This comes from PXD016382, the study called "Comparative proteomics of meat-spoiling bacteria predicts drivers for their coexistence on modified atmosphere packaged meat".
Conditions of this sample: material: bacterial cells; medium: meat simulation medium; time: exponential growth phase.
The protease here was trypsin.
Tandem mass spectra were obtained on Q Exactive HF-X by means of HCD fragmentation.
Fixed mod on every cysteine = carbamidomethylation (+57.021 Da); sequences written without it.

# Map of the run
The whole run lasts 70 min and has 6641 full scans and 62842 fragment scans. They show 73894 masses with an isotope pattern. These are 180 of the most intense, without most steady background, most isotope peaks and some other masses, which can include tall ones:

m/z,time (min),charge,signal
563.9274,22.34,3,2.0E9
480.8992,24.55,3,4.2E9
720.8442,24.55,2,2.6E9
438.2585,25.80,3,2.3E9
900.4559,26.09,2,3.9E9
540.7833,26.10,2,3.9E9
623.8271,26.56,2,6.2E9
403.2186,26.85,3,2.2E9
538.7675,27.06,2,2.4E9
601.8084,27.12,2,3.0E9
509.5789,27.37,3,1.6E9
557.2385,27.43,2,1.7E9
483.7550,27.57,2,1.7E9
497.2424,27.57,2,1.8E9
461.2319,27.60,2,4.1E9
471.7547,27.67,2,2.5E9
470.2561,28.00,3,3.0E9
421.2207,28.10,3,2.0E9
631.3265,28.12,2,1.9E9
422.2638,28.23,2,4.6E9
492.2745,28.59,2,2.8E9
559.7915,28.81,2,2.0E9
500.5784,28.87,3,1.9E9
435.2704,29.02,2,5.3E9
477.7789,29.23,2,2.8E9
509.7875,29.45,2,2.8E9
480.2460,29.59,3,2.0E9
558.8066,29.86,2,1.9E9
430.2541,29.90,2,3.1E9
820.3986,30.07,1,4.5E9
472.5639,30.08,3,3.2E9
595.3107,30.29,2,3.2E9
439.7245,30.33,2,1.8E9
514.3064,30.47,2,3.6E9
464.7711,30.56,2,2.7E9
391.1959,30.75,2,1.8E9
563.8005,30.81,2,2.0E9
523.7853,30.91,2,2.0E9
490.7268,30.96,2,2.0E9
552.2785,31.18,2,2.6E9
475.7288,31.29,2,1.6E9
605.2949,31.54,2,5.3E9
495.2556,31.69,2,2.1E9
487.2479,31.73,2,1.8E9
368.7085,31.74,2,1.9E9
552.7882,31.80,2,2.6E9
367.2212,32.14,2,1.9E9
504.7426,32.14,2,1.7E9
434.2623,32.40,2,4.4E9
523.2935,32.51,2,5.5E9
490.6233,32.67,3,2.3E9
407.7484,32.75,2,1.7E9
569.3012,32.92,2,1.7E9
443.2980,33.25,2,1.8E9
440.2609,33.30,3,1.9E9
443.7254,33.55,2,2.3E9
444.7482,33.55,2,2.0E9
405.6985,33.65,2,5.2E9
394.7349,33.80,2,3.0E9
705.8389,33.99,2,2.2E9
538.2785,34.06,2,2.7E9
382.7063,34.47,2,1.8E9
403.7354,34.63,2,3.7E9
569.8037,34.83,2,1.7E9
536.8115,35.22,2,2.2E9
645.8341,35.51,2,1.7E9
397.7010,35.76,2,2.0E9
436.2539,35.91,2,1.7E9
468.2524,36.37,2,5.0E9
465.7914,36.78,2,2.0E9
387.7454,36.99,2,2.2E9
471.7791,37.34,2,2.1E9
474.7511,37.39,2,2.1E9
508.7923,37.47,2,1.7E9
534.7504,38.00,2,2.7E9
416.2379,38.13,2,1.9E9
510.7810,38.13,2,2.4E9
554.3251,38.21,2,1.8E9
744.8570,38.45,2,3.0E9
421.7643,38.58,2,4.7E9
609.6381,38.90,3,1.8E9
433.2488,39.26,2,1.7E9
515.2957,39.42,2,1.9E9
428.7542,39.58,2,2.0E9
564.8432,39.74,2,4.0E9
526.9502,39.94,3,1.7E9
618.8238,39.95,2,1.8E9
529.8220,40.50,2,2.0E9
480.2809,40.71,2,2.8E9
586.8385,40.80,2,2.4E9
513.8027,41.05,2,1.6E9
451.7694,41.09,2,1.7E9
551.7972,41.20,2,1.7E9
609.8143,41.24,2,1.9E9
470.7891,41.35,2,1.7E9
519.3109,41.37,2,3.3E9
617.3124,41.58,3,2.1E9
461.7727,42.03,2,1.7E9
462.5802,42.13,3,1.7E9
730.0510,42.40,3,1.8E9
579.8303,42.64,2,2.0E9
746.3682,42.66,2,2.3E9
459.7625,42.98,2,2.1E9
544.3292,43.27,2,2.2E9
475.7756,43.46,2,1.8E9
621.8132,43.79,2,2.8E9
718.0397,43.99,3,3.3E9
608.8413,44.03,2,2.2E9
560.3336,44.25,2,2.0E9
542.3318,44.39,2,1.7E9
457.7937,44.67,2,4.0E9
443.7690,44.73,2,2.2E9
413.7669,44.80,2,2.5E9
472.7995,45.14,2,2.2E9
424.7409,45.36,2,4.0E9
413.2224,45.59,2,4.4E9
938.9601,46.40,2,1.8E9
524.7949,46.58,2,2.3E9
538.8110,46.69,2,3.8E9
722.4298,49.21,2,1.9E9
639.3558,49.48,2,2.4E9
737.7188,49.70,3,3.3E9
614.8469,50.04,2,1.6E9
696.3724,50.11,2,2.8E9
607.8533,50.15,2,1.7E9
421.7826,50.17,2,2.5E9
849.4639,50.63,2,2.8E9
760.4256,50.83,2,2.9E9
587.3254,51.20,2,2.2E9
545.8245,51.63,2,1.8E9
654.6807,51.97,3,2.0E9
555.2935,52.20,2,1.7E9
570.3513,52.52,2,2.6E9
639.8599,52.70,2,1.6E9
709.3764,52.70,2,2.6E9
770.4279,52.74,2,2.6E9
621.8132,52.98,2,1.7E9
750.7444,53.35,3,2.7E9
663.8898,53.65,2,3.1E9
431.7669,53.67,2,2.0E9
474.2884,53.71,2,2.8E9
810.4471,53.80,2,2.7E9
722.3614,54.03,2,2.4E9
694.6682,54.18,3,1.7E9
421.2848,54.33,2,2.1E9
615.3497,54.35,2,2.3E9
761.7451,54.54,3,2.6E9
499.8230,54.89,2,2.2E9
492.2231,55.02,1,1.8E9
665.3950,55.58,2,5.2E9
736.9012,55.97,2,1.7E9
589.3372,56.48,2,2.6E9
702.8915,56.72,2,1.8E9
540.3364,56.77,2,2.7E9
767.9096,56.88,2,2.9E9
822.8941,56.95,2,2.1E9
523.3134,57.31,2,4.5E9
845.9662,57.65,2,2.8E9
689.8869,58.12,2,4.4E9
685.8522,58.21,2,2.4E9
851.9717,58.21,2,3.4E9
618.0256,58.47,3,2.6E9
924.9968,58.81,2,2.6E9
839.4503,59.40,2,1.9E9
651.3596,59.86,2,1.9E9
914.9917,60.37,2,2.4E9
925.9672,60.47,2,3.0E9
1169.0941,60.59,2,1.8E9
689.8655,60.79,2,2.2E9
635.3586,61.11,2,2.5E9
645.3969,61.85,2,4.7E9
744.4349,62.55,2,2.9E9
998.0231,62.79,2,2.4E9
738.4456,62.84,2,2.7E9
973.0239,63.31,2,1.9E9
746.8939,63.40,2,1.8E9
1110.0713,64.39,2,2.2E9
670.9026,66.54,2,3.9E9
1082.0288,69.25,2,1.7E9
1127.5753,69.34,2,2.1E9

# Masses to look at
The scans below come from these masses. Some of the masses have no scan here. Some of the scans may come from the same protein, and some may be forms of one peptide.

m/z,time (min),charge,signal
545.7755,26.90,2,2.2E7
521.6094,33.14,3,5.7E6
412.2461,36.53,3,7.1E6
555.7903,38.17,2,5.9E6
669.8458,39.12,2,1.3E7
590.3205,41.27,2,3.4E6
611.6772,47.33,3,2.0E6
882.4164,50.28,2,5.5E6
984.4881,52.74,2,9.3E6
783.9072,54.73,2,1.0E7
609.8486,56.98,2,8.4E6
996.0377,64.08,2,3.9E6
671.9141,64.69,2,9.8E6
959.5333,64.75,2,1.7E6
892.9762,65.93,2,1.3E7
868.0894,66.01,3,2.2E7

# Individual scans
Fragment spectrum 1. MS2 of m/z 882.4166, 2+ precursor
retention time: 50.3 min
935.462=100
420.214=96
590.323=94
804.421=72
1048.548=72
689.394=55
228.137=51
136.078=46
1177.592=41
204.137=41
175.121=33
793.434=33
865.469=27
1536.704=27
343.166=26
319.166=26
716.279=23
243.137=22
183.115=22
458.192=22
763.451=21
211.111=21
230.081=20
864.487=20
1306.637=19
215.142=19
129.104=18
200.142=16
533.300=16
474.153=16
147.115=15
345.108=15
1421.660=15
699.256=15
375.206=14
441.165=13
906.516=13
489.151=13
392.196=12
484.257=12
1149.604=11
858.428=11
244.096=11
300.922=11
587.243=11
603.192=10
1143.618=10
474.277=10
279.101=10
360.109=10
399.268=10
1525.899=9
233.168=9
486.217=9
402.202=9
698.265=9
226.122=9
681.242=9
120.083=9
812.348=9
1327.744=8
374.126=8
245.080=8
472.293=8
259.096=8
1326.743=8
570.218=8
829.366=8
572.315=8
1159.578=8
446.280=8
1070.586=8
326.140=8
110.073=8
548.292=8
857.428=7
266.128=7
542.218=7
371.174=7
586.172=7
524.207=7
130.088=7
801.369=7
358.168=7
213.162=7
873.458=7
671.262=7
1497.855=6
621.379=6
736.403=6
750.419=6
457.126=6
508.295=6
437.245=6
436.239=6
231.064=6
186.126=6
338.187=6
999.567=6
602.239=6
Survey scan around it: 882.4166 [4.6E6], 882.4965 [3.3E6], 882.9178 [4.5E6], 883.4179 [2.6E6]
Possible sequences:
#1 LNDDEELMDVGITDGK | confident, 99%
Source protein: Amidohydrolase family protein (RAK27_17035, A0AAW9K3I4)
Fragment annotation: 935.462 y9; 420.214 y4; 590.323 y6; 804.421 y8; 1048.548 y10; 689.394 y7; 228.137 b2; 1177.592 y11; 204.137 y2; 1536.704 y14; 343.166 b3; 319.166 y3; 716.279 b6; 243.137 internal-EL; 458.192 b4; 211.111 b2-NH3; 230.081 internal-ND; 1306.637 y12; 215.142 internal-IT; 129.104 y1-H2O; 200.142 a2; 533.300 y5; 474.153 internal-NDDE; 147.115 y1; 345.108 internal-NDD; 1421.660 y13; 699.256 b6-NH3; 441.165 b4-NH3; 489.151 internal-DDEE; 587.243 b5; 360.109 internal-DDE; 402.202 y4-H2O; 698.265 b6-H2O; 812.348 b7-NH3; 374.126 internal-DEE; 245.080 internal-DE; 259.096 internal-EE; 829.366 b7; 572.315 y6-H2O; 1159.578 y11-H2O; 326.140 b3-NH3; 130.088 y1-NH3; 801.369 a7; 231.064 internal-DD; 186.126 y2-H2O

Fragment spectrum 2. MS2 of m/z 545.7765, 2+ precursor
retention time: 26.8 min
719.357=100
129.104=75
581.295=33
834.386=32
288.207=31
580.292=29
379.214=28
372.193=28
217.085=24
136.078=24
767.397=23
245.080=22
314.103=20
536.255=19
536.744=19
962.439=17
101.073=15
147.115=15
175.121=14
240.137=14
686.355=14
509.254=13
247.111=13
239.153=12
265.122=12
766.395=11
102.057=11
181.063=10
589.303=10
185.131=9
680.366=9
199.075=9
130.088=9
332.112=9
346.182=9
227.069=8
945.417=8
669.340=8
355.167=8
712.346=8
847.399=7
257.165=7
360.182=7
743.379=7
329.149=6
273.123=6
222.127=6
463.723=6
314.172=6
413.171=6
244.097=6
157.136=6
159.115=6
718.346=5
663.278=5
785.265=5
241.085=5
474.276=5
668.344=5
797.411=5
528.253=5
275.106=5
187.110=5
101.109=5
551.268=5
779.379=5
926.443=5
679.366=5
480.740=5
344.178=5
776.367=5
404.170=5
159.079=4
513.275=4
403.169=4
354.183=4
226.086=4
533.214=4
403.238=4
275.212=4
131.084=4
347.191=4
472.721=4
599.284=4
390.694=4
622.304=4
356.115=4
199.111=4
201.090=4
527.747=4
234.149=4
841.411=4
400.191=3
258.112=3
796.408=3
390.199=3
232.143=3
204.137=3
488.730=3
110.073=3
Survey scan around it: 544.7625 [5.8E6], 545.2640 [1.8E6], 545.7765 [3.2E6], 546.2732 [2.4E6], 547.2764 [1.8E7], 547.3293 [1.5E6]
Possible sequences:
#1 KQDPAGDFGR | confident, 99%
Source protein: LCP family protein (RAK27_08955, A0AAW9JVX7)
Fragment annotation: 719.357 y7; 834.386 y8; 379.214 y3; 372.193 b3; 962.439 y9; 101.073 Imm-Q; 175.121 y1; 240.137 b2-NH3; 239.153 b2-H2O; 945.417 y9-NH3; 355.167 b3-NH3; 257.165 b2; 360.182 y7^2; 244.097 internal-AGD; 101.109 a1; 551.268 y5; 354.183 b3-H2O; 472.721 y9-H2O^2; 622.304 y6; 232.143 y2

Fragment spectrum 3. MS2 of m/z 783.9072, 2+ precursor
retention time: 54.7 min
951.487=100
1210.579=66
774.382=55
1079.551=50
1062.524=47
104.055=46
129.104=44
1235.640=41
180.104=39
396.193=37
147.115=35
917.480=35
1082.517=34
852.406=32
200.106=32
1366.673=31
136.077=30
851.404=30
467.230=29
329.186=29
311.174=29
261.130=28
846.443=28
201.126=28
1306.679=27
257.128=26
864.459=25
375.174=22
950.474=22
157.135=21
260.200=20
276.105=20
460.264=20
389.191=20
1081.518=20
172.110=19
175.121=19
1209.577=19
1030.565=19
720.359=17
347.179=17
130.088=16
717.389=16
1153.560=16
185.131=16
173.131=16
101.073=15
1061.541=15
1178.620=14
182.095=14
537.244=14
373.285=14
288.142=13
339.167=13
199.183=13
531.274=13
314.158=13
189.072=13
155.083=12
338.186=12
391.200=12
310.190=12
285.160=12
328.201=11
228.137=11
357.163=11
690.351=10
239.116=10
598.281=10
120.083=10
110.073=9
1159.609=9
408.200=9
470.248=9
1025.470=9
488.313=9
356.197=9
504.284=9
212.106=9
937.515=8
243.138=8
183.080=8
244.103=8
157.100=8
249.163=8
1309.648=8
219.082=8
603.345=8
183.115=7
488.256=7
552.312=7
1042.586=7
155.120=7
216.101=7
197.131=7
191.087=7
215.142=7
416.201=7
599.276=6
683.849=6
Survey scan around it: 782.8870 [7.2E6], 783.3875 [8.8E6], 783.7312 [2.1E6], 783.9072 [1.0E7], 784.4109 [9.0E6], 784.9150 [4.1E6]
Possible sequences:
#1 LSMGVQSFNDDLLK | confident, 99%
Source protein: Heme chaperone HemW (hemW, A0AAW9JR88)
Fragment annotation: 951.487 y8; 1079.551 y9; 1062.524 y9-NH3; 104.055 Imm-M; 129.104 y1-H2O; 1235.640 y11; 147.115 y1; 1366.673 y12; 846.443 y7-H2O; 201.126 b2; 864.459 y7; 375.174 internal-SMGV; 260.200 y2; 276.105 internal-SMG; 460.264 a5; 389.191 b4; 130.088 y1-NH3; 717.389 y6; 173.131 a2; 101.073 Imm-Q; 1061.541 y9-H2O; 1178.620 y10; 373.285 y3; 288.142 internal-MGV; 531.274 y9-H2O^2; 314.158 b3-H2O; 285.160 internal-GVQ; 120.083 Imm-F; 470.248 b5-H2O; 488.313 y4; 603.345 y5; 183.115 b2-H2O; 488.256 b5; 416.201 internal-MGVQ; 683.849 y12^2
Probable co-eluting peptide: QAGVGAMVMSEISER (2+, m/z 782.88): 175.121 y1; 200.106 b2; 257.128 b3; 356.197 b4; 391.200 y3; 504.284 y4; 720.359 y6; 851.404 y7; 950.474 y8; 1081.518 y9; 1209.577 y11

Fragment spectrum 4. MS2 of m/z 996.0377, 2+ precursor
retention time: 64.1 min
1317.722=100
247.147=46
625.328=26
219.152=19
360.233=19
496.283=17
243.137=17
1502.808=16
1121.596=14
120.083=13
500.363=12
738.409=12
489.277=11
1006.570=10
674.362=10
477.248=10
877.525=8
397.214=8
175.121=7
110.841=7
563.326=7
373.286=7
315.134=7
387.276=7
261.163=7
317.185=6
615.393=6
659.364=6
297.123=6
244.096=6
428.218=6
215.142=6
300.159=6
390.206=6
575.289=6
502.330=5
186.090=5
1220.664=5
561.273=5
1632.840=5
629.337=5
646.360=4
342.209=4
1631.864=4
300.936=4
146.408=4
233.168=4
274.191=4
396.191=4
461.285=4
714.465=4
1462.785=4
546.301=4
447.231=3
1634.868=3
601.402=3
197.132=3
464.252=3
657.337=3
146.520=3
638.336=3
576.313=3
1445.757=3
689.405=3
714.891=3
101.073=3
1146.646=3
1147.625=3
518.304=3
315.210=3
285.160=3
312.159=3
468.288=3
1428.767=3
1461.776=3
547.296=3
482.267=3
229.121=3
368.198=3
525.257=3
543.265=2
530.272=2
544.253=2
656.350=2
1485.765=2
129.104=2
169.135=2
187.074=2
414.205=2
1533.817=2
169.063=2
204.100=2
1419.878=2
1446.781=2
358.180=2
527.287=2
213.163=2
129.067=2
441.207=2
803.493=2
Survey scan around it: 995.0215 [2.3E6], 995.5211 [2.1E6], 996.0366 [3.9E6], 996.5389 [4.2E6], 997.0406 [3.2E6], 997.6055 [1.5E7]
Possible sequences:
#1 VFLEGQPVDEYVDLLVR | confident, 99%
Source protein: Heme chaperone HemW (hemW, A0AAW9JR88)
Fragment annotation: 1317.722 y11; 247.147 b2; 219.152 a2; 360.233 b3; 243.137 internal-LE; 1502.808 y13; 1121.596 y9; 120.083 Imm-F; 500.363 y4; 489.277 b4; 1006.570 y8; 674.362 b6; 877.525 y7; 175.121 y1; 315.134 internal-EGQ; 387.276 y3; 261.163 internal-FL; 615.393 y5; 659.364 y11^2; 297.123 internal-EGQ-H2O; 428.218 internal-LEGQ; 215.142 internal-LE-CO; 300.159 internal-LEG; 390.206 internal-FLE; 186.090 internal-GQ; 1220.664 y10; 646.360 a6; 342.209 internal-DLL; 233.168 internal-FL-CO; 274.191 y2; 461.285 a4; 714.465 y6; 546.301 b5; 447.231 internal-FLEG; 197.132 internal-PV; 657.337 b6-NH3; 101.073 Imm-Q; 518.304 a5; 312.159 internal-PVD; 1428.767 y12-NH3; 229.121 internal-DL; 656.350 b6-H2O; 1485.765 y13-NH3; 169.135 internal-PV-CO; 213.163 internal-LV; 441.207 internal-PVDE
Probable co-eluting peptide: DAGLTASDIDEVILVGGSTR (2+, m/z 995.02): 187.074 b2; 244.096 b3; 477.248 y5; 576.313 y6; 689.405 y7

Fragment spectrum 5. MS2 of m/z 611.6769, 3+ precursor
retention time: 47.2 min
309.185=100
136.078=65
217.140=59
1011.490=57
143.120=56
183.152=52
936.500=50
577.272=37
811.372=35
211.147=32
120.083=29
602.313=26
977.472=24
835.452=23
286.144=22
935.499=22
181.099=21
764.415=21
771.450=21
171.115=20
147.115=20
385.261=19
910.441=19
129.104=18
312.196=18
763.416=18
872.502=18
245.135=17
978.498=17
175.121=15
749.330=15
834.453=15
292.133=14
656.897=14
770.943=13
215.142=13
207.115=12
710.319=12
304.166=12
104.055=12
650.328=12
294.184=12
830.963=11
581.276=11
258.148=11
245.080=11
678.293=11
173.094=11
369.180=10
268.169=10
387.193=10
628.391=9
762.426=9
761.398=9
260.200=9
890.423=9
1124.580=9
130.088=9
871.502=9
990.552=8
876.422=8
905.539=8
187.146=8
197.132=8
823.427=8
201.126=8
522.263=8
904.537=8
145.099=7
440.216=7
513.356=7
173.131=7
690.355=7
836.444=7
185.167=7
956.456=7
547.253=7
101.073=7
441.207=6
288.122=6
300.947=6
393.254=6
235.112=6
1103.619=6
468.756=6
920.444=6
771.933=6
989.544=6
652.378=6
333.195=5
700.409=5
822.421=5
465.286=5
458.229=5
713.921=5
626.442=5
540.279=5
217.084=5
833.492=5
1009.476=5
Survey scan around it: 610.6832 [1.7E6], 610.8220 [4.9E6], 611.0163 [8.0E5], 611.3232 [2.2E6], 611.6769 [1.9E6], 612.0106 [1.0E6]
Possible sequences:
#1 YQNNGPIQQYLKPLR selected as M+1 | fairly confident, 90%
Source protein: Heme chaperone HemW (hemW, A0AAW9JR88)
Fragment annotation: 136.078 Imm-Y; 771.450 y13^2 13C; 385.261 y3; 175.121 y1; 292.133 b2; 656.897 y11^2; 770.943 y13^2; 628.391 y10^2; 762.426 y13-NH3^2; 513.356 y4; 101.073 Imm-Q; 713.921 y12^2; 626.442 y5

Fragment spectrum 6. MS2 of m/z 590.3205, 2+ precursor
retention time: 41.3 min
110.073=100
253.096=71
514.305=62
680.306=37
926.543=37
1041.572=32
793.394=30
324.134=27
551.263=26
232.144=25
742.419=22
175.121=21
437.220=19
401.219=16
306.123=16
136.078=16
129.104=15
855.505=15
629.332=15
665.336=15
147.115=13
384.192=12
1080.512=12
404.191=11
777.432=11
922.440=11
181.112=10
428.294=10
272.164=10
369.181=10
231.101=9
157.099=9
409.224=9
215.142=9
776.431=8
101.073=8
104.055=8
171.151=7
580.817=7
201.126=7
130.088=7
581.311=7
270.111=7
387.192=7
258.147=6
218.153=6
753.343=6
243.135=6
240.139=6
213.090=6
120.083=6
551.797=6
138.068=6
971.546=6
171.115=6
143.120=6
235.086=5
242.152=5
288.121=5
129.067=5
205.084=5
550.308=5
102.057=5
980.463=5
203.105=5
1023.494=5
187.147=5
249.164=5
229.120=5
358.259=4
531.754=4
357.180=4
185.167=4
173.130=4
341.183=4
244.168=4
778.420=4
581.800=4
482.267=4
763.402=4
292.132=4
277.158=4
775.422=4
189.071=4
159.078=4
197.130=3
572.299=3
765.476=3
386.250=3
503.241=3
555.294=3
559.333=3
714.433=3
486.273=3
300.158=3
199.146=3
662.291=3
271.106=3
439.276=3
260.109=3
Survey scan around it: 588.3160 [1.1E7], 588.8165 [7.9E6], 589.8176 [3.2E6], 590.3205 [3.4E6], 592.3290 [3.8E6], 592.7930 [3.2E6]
Possible sequences:
#1 HDAIIDIPER selected as M+1 | confident, 99%
Source protein: Amidohydrolase family protein (RAK27_17035, A0AAW9K3I4)
Fragment annotation: 110.073 Imm-H; 253.096 b2; 514.305 y4; 926.543 y8; 1041.572 y9; 324.134 b3; 742.419 y6; 175.121 y1; 437.220 b4; 401.219 y3; 306.123 b3-H2O; 855.505 y7; 629.332 y5; 665.336 b6; 384.192 y3-NH3; 409.224 a4; 580.817 precursor-H2O^2; 201.126 internal-ID-CO; 581.311 precursor-NH3^2; 235.086 b2-H2O; 550.308 b5; 102.057 Imm-E; 229.120 internal-ID; 778.420 b7; 300.158 internal-DAI

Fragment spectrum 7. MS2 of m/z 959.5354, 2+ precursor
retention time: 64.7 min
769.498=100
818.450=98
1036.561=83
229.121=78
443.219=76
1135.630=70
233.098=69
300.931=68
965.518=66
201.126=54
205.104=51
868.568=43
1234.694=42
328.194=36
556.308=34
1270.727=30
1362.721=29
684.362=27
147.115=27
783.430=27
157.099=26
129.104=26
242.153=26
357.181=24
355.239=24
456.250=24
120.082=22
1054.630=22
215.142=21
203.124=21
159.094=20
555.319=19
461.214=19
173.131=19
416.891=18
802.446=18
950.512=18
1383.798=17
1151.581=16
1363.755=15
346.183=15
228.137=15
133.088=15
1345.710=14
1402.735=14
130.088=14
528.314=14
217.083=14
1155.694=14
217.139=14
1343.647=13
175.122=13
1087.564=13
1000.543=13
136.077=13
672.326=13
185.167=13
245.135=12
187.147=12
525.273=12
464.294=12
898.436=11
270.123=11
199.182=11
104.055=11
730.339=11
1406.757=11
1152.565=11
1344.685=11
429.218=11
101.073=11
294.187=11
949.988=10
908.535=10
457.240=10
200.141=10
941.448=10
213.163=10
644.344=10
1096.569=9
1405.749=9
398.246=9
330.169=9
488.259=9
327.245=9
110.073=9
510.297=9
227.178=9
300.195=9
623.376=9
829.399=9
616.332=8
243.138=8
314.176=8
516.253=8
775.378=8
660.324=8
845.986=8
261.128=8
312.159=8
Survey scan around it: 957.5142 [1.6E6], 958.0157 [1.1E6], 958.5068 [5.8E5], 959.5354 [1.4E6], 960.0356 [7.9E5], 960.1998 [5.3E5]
Possible sequences:
#1 DLVDIQVVAFPQEGIFK | confident, 99%
Source protein: Amidohydrolase family protein (RAK27_17035, A0AAW9K3I4)
Fragment annotation: 818.450 y7; 1036.561 y9; 229.121 b2; 443.219 b4; 1135.630 y10; 965.518 y8; 201.126 a2; 1234.694 y11; 328.194 b3; 556.308 b5; 684.362 b6; 147.115 y1; 783.430 b7; 129.104 y1-H2O; 357.181 internal-DIQ; 456.250 internal-VDIQ; 120.082 Imm-F; 950.512 precursor-H2O^2; 1345.710 y12-NH3; 130.088 y1-NH3; 525.273 internal-PQEGI; 464.294 y4; 101.073 Imm-Q; 294.187 y2; 398.246 internal-QVVA; 300.195 a3

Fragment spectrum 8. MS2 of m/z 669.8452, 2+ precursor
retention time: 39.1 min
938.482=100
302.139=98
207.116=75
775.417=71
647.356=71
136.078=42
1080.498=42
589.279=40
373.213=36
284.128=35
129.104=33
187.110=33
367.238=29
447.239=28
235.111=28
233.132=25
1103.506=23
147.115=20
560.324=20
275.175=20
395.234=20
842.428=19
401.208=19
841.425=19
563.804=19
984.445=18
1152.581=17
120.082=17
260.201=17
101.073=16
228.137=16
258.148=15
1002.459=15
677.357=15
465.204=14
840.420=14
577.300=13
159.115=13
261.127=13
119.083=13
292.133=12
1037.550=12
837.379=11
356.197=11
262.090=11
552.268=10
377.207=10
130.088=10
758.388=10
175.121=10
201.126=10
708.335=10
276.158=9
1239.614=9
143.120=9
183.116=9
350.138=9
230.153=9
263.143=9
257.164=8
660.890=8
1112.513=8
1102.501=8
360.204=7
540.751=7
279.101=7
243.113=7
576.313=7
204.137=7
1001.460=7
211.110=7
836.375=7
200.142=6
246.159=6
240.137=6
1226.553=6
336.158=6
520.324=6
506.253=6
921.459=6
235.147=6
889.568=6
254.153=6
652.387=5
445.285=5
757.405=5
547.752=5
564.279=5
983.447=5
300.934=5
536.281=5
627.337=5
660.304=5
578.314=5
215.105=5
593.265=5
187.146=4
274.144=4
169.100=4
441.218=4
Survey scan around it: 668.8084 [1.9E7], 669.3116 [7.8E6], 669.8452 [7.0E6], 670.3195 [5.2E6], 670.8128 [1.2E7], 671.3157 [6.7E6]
Possible sequences:
#1 VSDVYQSISNAR | confident, 99%
Source protein: Heme chaperone HemW (hemW, A0AAW9JR88)
Fragment annotation: 938.482 y8; 302.139 b3; 775.417 y7; 647.356 y6; 136.078 Imm-Y; 373.213 a4; 284.128 b3-H2O; 187.110 b2; 447.239 y4; 560.324 y5; 401.208 b4; 1152.581 y10; 101.073 Imm-Q; 465.204 internal-SDVY; 159.115 a2; 1037.550 y9; 758.388 y7-NH3; 175.121 y1; 1239.614 y11; 360.204 y3; 246.159 y2; 921.459 y8-NH3; 757.405 y7-H2O; 564.279 b5; 536.281 a5; 274.144 a3; 169.100 b2-H2O

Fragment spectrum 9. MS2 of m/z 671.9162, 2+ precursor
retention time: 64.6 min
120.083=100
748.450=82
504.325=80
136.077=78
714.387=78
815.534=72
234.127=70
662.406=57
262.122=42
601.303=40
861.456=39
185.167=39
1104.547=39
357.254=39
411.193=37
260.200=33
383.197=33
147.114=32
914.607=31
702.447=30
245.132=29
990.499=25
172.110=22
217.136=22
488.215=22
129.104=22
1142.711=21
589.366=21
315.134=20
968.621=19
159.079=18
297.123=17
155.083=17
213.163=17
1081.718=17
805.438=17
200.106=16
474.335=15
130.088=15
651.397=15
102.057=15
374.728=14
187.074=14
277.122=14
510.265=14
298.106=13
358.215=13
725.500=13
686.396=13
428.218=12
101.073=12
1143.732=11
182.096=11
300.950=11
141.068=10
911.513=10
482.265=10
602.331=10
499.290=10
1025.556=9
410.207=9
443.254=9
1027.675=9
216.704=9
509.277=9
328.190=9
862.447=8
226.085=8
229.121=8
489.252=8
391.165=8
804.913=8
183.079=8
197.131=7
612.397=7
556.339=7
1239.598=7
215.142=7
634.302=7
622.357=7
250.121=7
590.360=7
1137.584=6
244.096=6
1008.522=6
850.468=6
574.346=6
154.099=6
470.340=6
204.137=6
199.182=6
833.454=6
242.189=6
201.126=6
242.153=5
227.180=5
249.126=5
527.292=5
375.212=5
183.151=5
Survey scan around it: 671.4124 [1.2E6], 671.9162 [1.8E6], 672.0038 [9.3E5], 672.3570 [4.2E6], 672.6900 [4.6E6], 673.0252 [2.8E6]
Possible sequences:
#1 QADLVLLDTLLK selected as M+1 | confident, 99%
Source protein: Amidohydrolase family protein (RAK27_17035, A0AAW9K3I4)
Fragment annotation: 815.534 y7; 662.406 precursor-H2O^2; 411.193 b4-NH3; 260.200 y2; 147.114 y1; 914.607 y8; 702.447 y6; 172.110 a2; 129.104 y1-H2O; 1142.711 y10; 589.366 y5; 315.134 b3; 297.123 b3-H2O; 200.106 b2; 474.335 y4; 130.088 y1-NH3; 510.265 b5-NH3; 298.106 b3-NH3; 428.218 b4; 101.073 a1; 182.096 b2-H2O; 499.290 a5; 410.207 b4-H2O; 443.254 internal-LLDT; 1027.675 y9; 509.277 b5-H2O; 328.190 internal-DLV; 183.079 b2-NH3; 622.357 b6-H2O; 850.468 b8-H2O; 242.189 y2-H2O; 527.292 b5

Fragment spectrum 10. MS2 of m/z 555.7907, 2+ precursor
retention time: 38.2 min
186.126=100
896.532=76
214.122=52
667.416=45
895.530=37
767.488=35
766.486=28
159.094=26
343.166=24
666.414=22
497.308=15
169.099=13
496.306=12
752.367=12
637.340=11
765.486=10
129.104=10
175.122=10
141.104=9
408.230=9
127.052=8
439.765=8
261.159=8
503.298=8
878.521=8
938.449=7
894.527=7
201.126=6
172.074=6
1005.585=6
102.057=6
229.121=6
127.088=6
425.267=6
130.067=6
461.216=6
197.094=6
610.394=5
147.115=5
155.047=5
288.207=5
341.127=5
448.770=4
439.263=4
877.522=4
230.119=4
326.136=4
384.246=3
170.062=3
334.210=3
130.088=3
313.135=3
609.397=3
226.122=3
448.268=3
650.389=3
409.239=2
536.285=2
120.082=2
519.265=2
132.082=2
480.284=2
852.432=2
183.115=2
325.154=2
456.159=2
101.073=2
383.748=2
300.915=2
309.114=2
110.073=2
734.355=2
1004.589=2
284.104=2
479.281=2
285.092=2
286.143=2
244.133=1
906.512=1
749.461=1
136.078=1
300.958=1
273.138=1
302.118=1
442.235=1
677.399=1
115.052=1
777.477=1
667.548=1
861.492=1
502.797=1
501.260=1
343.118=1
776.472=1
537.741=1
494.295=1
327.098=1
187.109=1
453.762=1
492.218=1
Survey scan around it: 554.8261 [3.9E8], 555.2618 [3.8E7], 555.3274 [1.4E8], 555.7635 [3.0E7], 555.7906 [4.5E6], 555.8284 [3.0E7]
Possible sequences: none found

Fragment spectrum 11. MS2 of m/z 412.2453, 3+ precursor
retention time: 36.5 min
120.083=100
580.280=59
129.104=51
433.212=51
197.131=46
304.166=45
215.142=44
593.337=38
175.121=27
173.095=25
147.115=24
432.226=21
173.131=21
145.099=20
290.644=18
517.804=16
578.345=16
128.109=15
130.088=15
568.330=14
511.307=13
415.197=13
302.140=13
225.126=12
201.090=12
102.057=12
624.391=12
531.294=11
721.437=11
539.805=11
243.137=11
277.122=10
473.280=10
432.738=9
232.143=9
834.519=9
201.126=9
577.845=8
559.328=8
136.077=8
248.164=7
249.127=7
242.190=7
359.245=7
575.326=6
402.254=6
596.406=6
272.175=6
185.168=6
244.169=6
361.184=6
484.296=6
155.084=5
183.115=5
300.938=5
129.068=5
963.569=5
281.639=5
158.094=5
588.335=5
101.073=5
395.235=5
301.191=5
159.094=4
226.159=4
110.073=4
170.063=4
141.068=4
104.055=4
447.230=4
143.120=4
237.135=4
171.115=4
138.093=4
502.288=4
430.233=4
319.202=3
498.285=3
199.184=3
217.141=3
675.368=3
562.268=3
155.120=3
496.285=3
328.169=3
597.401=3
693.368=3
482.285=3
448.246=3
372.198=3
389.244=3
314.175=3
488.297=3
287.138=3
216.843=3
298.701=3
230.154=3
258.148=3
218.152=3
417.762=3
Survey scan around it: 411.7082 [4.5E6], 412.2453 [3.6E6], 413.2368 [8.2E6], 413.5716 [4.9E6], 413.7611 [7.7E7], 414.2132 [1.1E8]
Possible sequences:
#1 VTAELKPTFTK | confident, 99%
Source protein: Amidohydrolase family protein (RAK27_17035, A0AAW9K3I4)
Fragment annotation: 120.083 Imm-F; 129.104 y1-H2O; 593.337 y5; 147.115 y1; 173.131 a2; 517.804 y9^2; 130.088 y1-NH3; 568.330 y10^2; 302.140 internal-TAE; 102.057 Imm-E; 721.437 y6; 473.280 y8-H2O^2; 834.519 y7; 201.126 b2; 559.328 y10-H2O^2; 248.164 y2; 575.326 y5-H2O; 244.169 a3; 183.115 b2-H2O; 963.569 y8; 395.235 y3; 447.230 internal-PTFT; 496.285 y4; 482.285 y8^2; 314.175 internal-AEL; 230.154 y2-H2O; 417.762 y7^2

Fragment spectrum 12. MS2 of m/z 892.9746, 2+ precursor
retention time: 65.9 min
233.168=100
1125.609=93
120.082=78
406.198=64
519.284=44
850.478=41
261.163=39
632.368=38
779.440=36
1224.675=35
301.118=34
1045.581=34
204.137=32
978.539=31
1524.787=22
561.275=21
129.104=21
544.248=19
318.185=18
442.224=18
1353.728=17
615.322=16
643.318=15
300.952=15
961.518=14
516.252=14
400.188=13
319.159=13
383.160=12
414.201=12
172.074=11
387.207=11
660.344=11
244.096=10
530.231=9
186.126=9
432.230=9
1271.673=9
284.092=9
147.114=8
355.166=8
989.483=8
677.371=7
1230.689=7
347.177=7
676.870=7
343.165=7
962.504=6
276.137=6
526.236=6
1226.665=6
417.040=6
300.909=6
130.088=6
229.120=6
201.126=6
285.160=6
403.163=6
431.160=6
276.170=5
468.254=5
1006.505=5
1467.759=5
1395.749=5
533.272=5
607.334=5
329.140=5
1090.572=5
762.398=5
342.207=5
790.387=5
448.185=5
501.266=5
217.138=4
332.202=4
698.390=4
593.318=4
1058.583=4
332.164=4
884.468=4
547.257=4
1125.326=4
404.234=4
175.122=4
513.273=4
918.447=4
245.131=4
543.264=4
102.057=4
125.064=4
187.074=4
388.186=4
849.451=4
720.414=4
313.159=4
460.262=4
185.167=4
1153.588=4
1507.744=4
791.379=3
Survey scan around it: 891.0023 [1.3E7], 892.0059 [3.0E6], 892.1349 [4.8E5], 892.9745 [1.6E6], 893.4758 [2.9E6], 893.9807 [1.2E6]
Possible sequences:
#1 FLGNEVFQAFLLSDGK | confident, 99%
Source protein: Heme chaperone HemW (hemW, A0AAW9JR88)
Fragment annotation: 233.168 a2; 1125.609 y10; 120.082 Imm-F; 406.198 y4; 519.284 y5; 850.478 y8; 261.163 b2; 632.368 y6; 779.440 y7; 1224.675 y11; 301.118 internal-GNE; 204.137 y2; 978.539 y9; 1524.787 y14; 561.275 b5; 129.104 y1-H2O; 544.248 b5-NH3; 318.185 b3; 1353.728 y12; 643.318 b6-NH3; 961.518 y9-NH3; 400.188 internal-GNEV; 414.201 internal-LGNE; 172.074 internal-GN; 660.344 b6; 244.096 internal-NE; 186.126 y2-H2O; 432.230 b4; 147.114 y1; 989.483 b9-NH3; 677.371 y12^2; 347.177 internal-FQA; 343.165 internal-NEV; 276.137 internal-FQ; 130.088 y1-NH3; 229.120 internal-EV; 201.126 internal-LS; 285.160 internal-LGN; 1006.505 b9; 1467.759 y13; 790.387 b7-NH3; 332.202 internal-AFL; 884.468 precursor-NH3^2; 404.234 a4; 918.447 b8-NH3; 543.264 b5-H2O; 102.057 Imm-E; 388.186 y4-H2O; 460.262 internal-QAFL; 1153.588 b10

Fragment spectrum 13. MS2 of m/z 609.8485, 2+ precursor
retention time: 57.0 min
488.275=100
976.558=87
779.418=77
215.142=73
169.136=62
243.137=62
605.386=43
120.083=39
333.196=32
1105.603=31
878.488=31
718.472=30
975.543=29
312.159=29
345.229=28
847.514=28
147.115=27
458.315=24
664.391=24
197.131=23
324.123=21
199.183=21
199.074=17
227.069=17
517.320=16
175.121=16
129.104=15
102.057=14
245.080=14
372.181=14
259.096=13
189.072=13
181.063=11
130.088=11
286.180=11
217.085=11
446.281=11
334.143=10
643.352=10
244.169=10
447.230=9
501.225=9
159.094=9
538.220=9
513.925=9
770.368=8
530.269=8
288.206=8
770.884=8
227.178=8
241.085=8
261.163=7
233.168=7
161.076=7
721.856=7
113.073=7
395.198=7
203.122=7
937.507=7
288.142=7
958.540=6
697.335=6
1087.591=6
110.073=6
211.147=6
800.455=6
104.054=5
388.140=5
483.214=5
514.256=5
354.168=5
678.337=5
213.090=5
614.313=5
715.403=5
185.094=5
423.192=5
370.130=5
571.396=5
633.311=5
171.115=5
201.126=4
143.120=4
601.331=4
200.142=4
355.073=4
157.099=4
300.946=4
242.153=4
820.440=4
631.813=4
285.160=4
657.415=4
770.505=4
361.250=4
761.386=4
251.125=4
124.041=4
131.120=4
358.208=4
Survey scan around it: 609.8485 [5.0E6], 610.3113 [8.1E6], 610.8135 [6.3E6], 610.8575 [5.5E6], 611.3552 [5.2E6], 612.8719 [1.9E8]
Possible sequences:
#1 IEEELFLGLR | confident, 99%
Source protein: Heme chaperone HemW (hemW, A0AAW9JR88)
Fragment annotation: 976.558 y8; 215.142 a2; 243.137 b2; 605.386 y5; 120.083 Imm-F; 1105.603 y9; 718.472 y6; 345.229 y3; 847.514 y7; 458.315 y4; 175.121 y1; 102.057 Imm-E; 372.181 b3; 501.225 b4; 288.206 y2; 958.540 y8-H2O; 1087.591 y9-H2O; 388.140 internal-EEE; 483.214 b4-H2O; 354.168 b3-H2O; 614.313 b5; 370.130 internal-EEE-H2O; 601.331 precursor-NH3^2; 761.386 b6
Probable co-eluting peptide: EDPVDFALWK (2+, m/z 610.31): 147.115 y1; 245.080 b2; 333.196 y2; 446.281 y3; 517.320 y4; 664.391 y5; 779.418 y6; 878.488 y7; 975.543 y8

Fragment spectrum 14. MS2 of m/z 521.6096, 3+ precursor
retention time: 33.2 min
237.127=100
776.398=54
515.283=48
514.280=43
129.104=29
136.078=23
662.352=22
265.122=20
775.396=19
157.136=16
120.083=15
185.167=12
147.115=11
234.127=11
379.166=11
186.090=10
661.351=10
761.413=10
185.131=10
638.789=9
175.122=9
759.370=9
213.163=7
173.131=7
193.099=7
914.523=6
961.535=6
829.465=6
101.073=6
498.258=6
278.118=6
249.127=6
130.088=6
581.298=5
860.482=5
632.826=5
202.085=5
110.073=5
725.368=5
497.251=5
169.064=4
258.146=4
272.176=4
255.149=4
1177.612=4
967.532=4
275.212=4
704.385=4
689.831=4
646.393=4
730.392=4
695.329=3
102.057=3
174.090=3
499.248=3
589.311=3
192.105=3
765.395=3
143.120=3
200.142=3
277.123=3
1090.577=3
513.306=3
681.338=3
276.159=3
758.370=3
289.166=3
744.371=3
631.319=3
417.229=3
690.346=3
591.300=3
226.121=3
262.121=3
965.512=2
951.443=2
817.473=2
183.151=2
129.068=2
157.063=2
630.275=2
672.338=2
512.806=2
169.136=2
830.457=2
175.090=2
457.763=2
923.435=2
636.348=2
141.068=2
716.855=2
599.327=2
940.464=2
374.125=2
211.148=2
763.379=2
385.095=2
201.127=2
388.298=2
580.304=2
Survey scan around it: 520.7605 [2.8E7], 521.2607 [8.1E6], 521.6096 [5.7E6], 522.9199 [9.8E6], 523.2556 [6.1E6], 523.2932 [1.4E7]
Possible sequences:
#1 LANSSETVDEELKK | fairly confident, 90%
Source protein: Response regulator transcription factor (RAK27_17405, A0AAW9K767)
Fragment annotation: 129.104 y1-H2O; 157.136 a2; 147.115 y1; 761.413 y6; 185.131 b2; 961.535 y8; 130.088 y1-NH3; 860.482 y7; 632.826 y11^2; 725.368 y13^2; 1177.612 y10; 275.212 y2; 102.057 Imm-E; 589.311 y10^2; 1090.577 y9; 681.338 y12-NH3^2; 716.855 y13-NH3^2; 388.298 y3; 580.304 y10-H2O^2
Probable co-eluting peptide: TYNFPQNR (2+, m/z 520.26): 175.122 y1; 265.122 b2; 289.166 y2; 379.166 b3; 417.229 y3; 514.280 y4; 661.351 y5; 775.396 y6

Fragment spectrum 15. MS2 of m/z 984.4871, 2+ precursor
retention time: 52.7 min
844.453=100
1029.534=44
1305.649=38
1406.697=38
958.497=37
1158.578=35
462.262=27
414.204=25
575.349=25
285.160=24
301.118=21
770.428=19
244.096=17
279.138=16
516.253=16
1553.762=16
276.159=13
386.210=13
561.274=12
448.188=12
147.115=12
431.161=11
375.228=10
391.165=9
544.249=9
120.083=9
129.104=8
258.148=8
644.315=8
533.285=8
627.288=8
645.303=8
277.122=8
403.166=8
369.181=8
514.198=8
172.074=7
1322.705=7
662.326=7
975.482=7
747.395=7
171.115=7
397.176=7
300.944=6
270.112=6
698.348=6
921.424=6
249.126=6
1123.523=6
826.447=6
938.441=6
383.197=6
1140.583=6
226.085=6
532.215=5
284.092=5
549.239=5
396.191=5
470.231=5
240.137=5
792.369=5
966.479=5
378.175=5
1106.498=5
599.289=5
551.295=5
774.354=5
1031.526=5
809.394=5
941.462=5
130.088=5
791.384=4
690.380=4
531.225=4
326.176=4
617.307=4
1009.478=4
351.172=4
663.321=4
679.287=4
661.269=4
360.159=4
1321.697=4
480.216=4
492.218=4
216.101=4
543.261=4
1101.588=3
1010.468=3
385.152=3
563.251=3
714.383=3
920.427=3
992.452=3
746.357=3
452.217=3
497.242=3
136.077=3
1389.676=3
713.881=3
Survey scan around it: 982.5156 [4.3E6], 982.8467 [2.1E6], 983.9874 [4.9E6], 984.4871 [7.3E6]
Possible sequences:
#1 IGNEFTFEANPGDLSVEK selected as M+1 | fairly confident, 95%
Source protein: Heme chaperone HemW (hemW, A0AAW9JR88)
Fragment annotation: 844.453 y8; 1029.534 y10; 1305.649 y12; 1406.697 y13; 958.497 y9; 1158.578 y11; 462.262 y4; 414.204 b4; 575.349 y5; 285.160 b3; 301.118 internal-GNE; 244.096 internal-NE; 1553.762 y14; 276.159 y2; 386.210 a4; 561.274 b5; 448.188 internal-GNEF; 147.115 y1; 375.228 y3; 391.165 internal-NEF; 544.249 b5-NH3; 120.083 Imm-F; 129.104 y1-H2O; 258.148 y2-H2O; 644.315 b6-H2O; 645.303 b6-NH3; 277.122 internal-EF; 172.074 internal-GN; 662.326 b6; 975.482 precursor-NH3^2; 747.395 y7; 171.115 b2; 397.176 b4-NH3; 270.112 internal-PGD; 921.424 b8-H2O 13C; 249.126 internal-FT; 1123.523 b10; 826.447 y8-H2O; 938.441 b8; 383.197 internal-PGDL; 226.085 internal-NE-H2O; 396.191 b4-H2O; 470.231 internal-PGDLS; 792.369 b7-NH3; 1106.498 b10-NH3; 809.394 b7; 941.462 y9-NH3; 130.088 y1-NH3; 791.384 b7-H2O; 690.380 y6; 1009.478 b9; 492.218 internal-NEFT; 216.101 internal-NE-CO; 543.261 b5-H2O; 920.427 b8-H2O; 992.452 b9-NH3; 1389.676 y13-NH3

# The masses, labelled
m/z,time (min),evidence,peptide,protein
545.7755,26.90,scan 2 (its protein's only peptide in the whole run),KQDPAGDFGR,LCP family protein (A0AAW9JVX7) (rests on one peptide)
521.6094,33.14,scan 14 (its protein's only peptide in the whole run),LANSSETVDEELKK,Response regulator transcription factor (A0AAW9K767) (rests on one peptide)
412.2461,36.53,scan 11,VTAELKPTFTK,Amidohydrolase family protein (A0AAW9K3I4)
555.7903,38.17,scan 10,no label,-
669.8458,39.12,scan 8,VSDVYQSISNAR,hemW
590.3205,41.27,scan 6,HDAIIDIPER selected as M+1,Amidohydrolase family protein (A0AAW9K3I4)
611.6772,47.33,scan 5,YQNNGPIQQYLKPLR selected as M+1,hemW
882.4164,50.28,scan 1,LNDDEELMDVGITDGK,Amidohydrolase family protein (A0AAW9K3I4)
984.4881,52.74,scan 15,IGNEFTFEANPGDLSVEK selected as M+1,hemW
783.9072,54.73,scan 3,LSMGVQSFNDDLLK,hemW
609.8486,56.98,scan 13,IEEELFLGLR,hemW
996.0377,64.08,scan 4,VFLEGQPVDEYVDLLVR,hemW
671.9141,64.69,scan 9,QADLVLLDTLLK selected as M+1,Amidohydrolase family protein (A0AAW9K3I4)
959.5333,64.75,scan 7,DLVDIQVVAFPQEGIFK,Amidohydrolase family protein (A0AAW9K3I4)
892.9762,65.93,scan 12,FLGNEVFQAFLLSDGK,hemW
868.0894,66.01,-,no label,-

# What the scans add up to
- Scans 1, 6, 7, 9 and 11: 5 peptides of Amidohydrolase family protein (RAK27_17035, A0AAW9K3I4). These scans cover residues 10-25, 81-91, 140-156 and 365-386 of its 407 residues.
- Scans 3, 4, 5, 8, 12, 13 and 15: 7 peptides of Heme chaperone HemW (hemW, A0AAW9JR88). These scans cover residues 23-39, 86-103, 115-128, 136-147, 274-288, 306-315 and 365-380 of its 382 residues.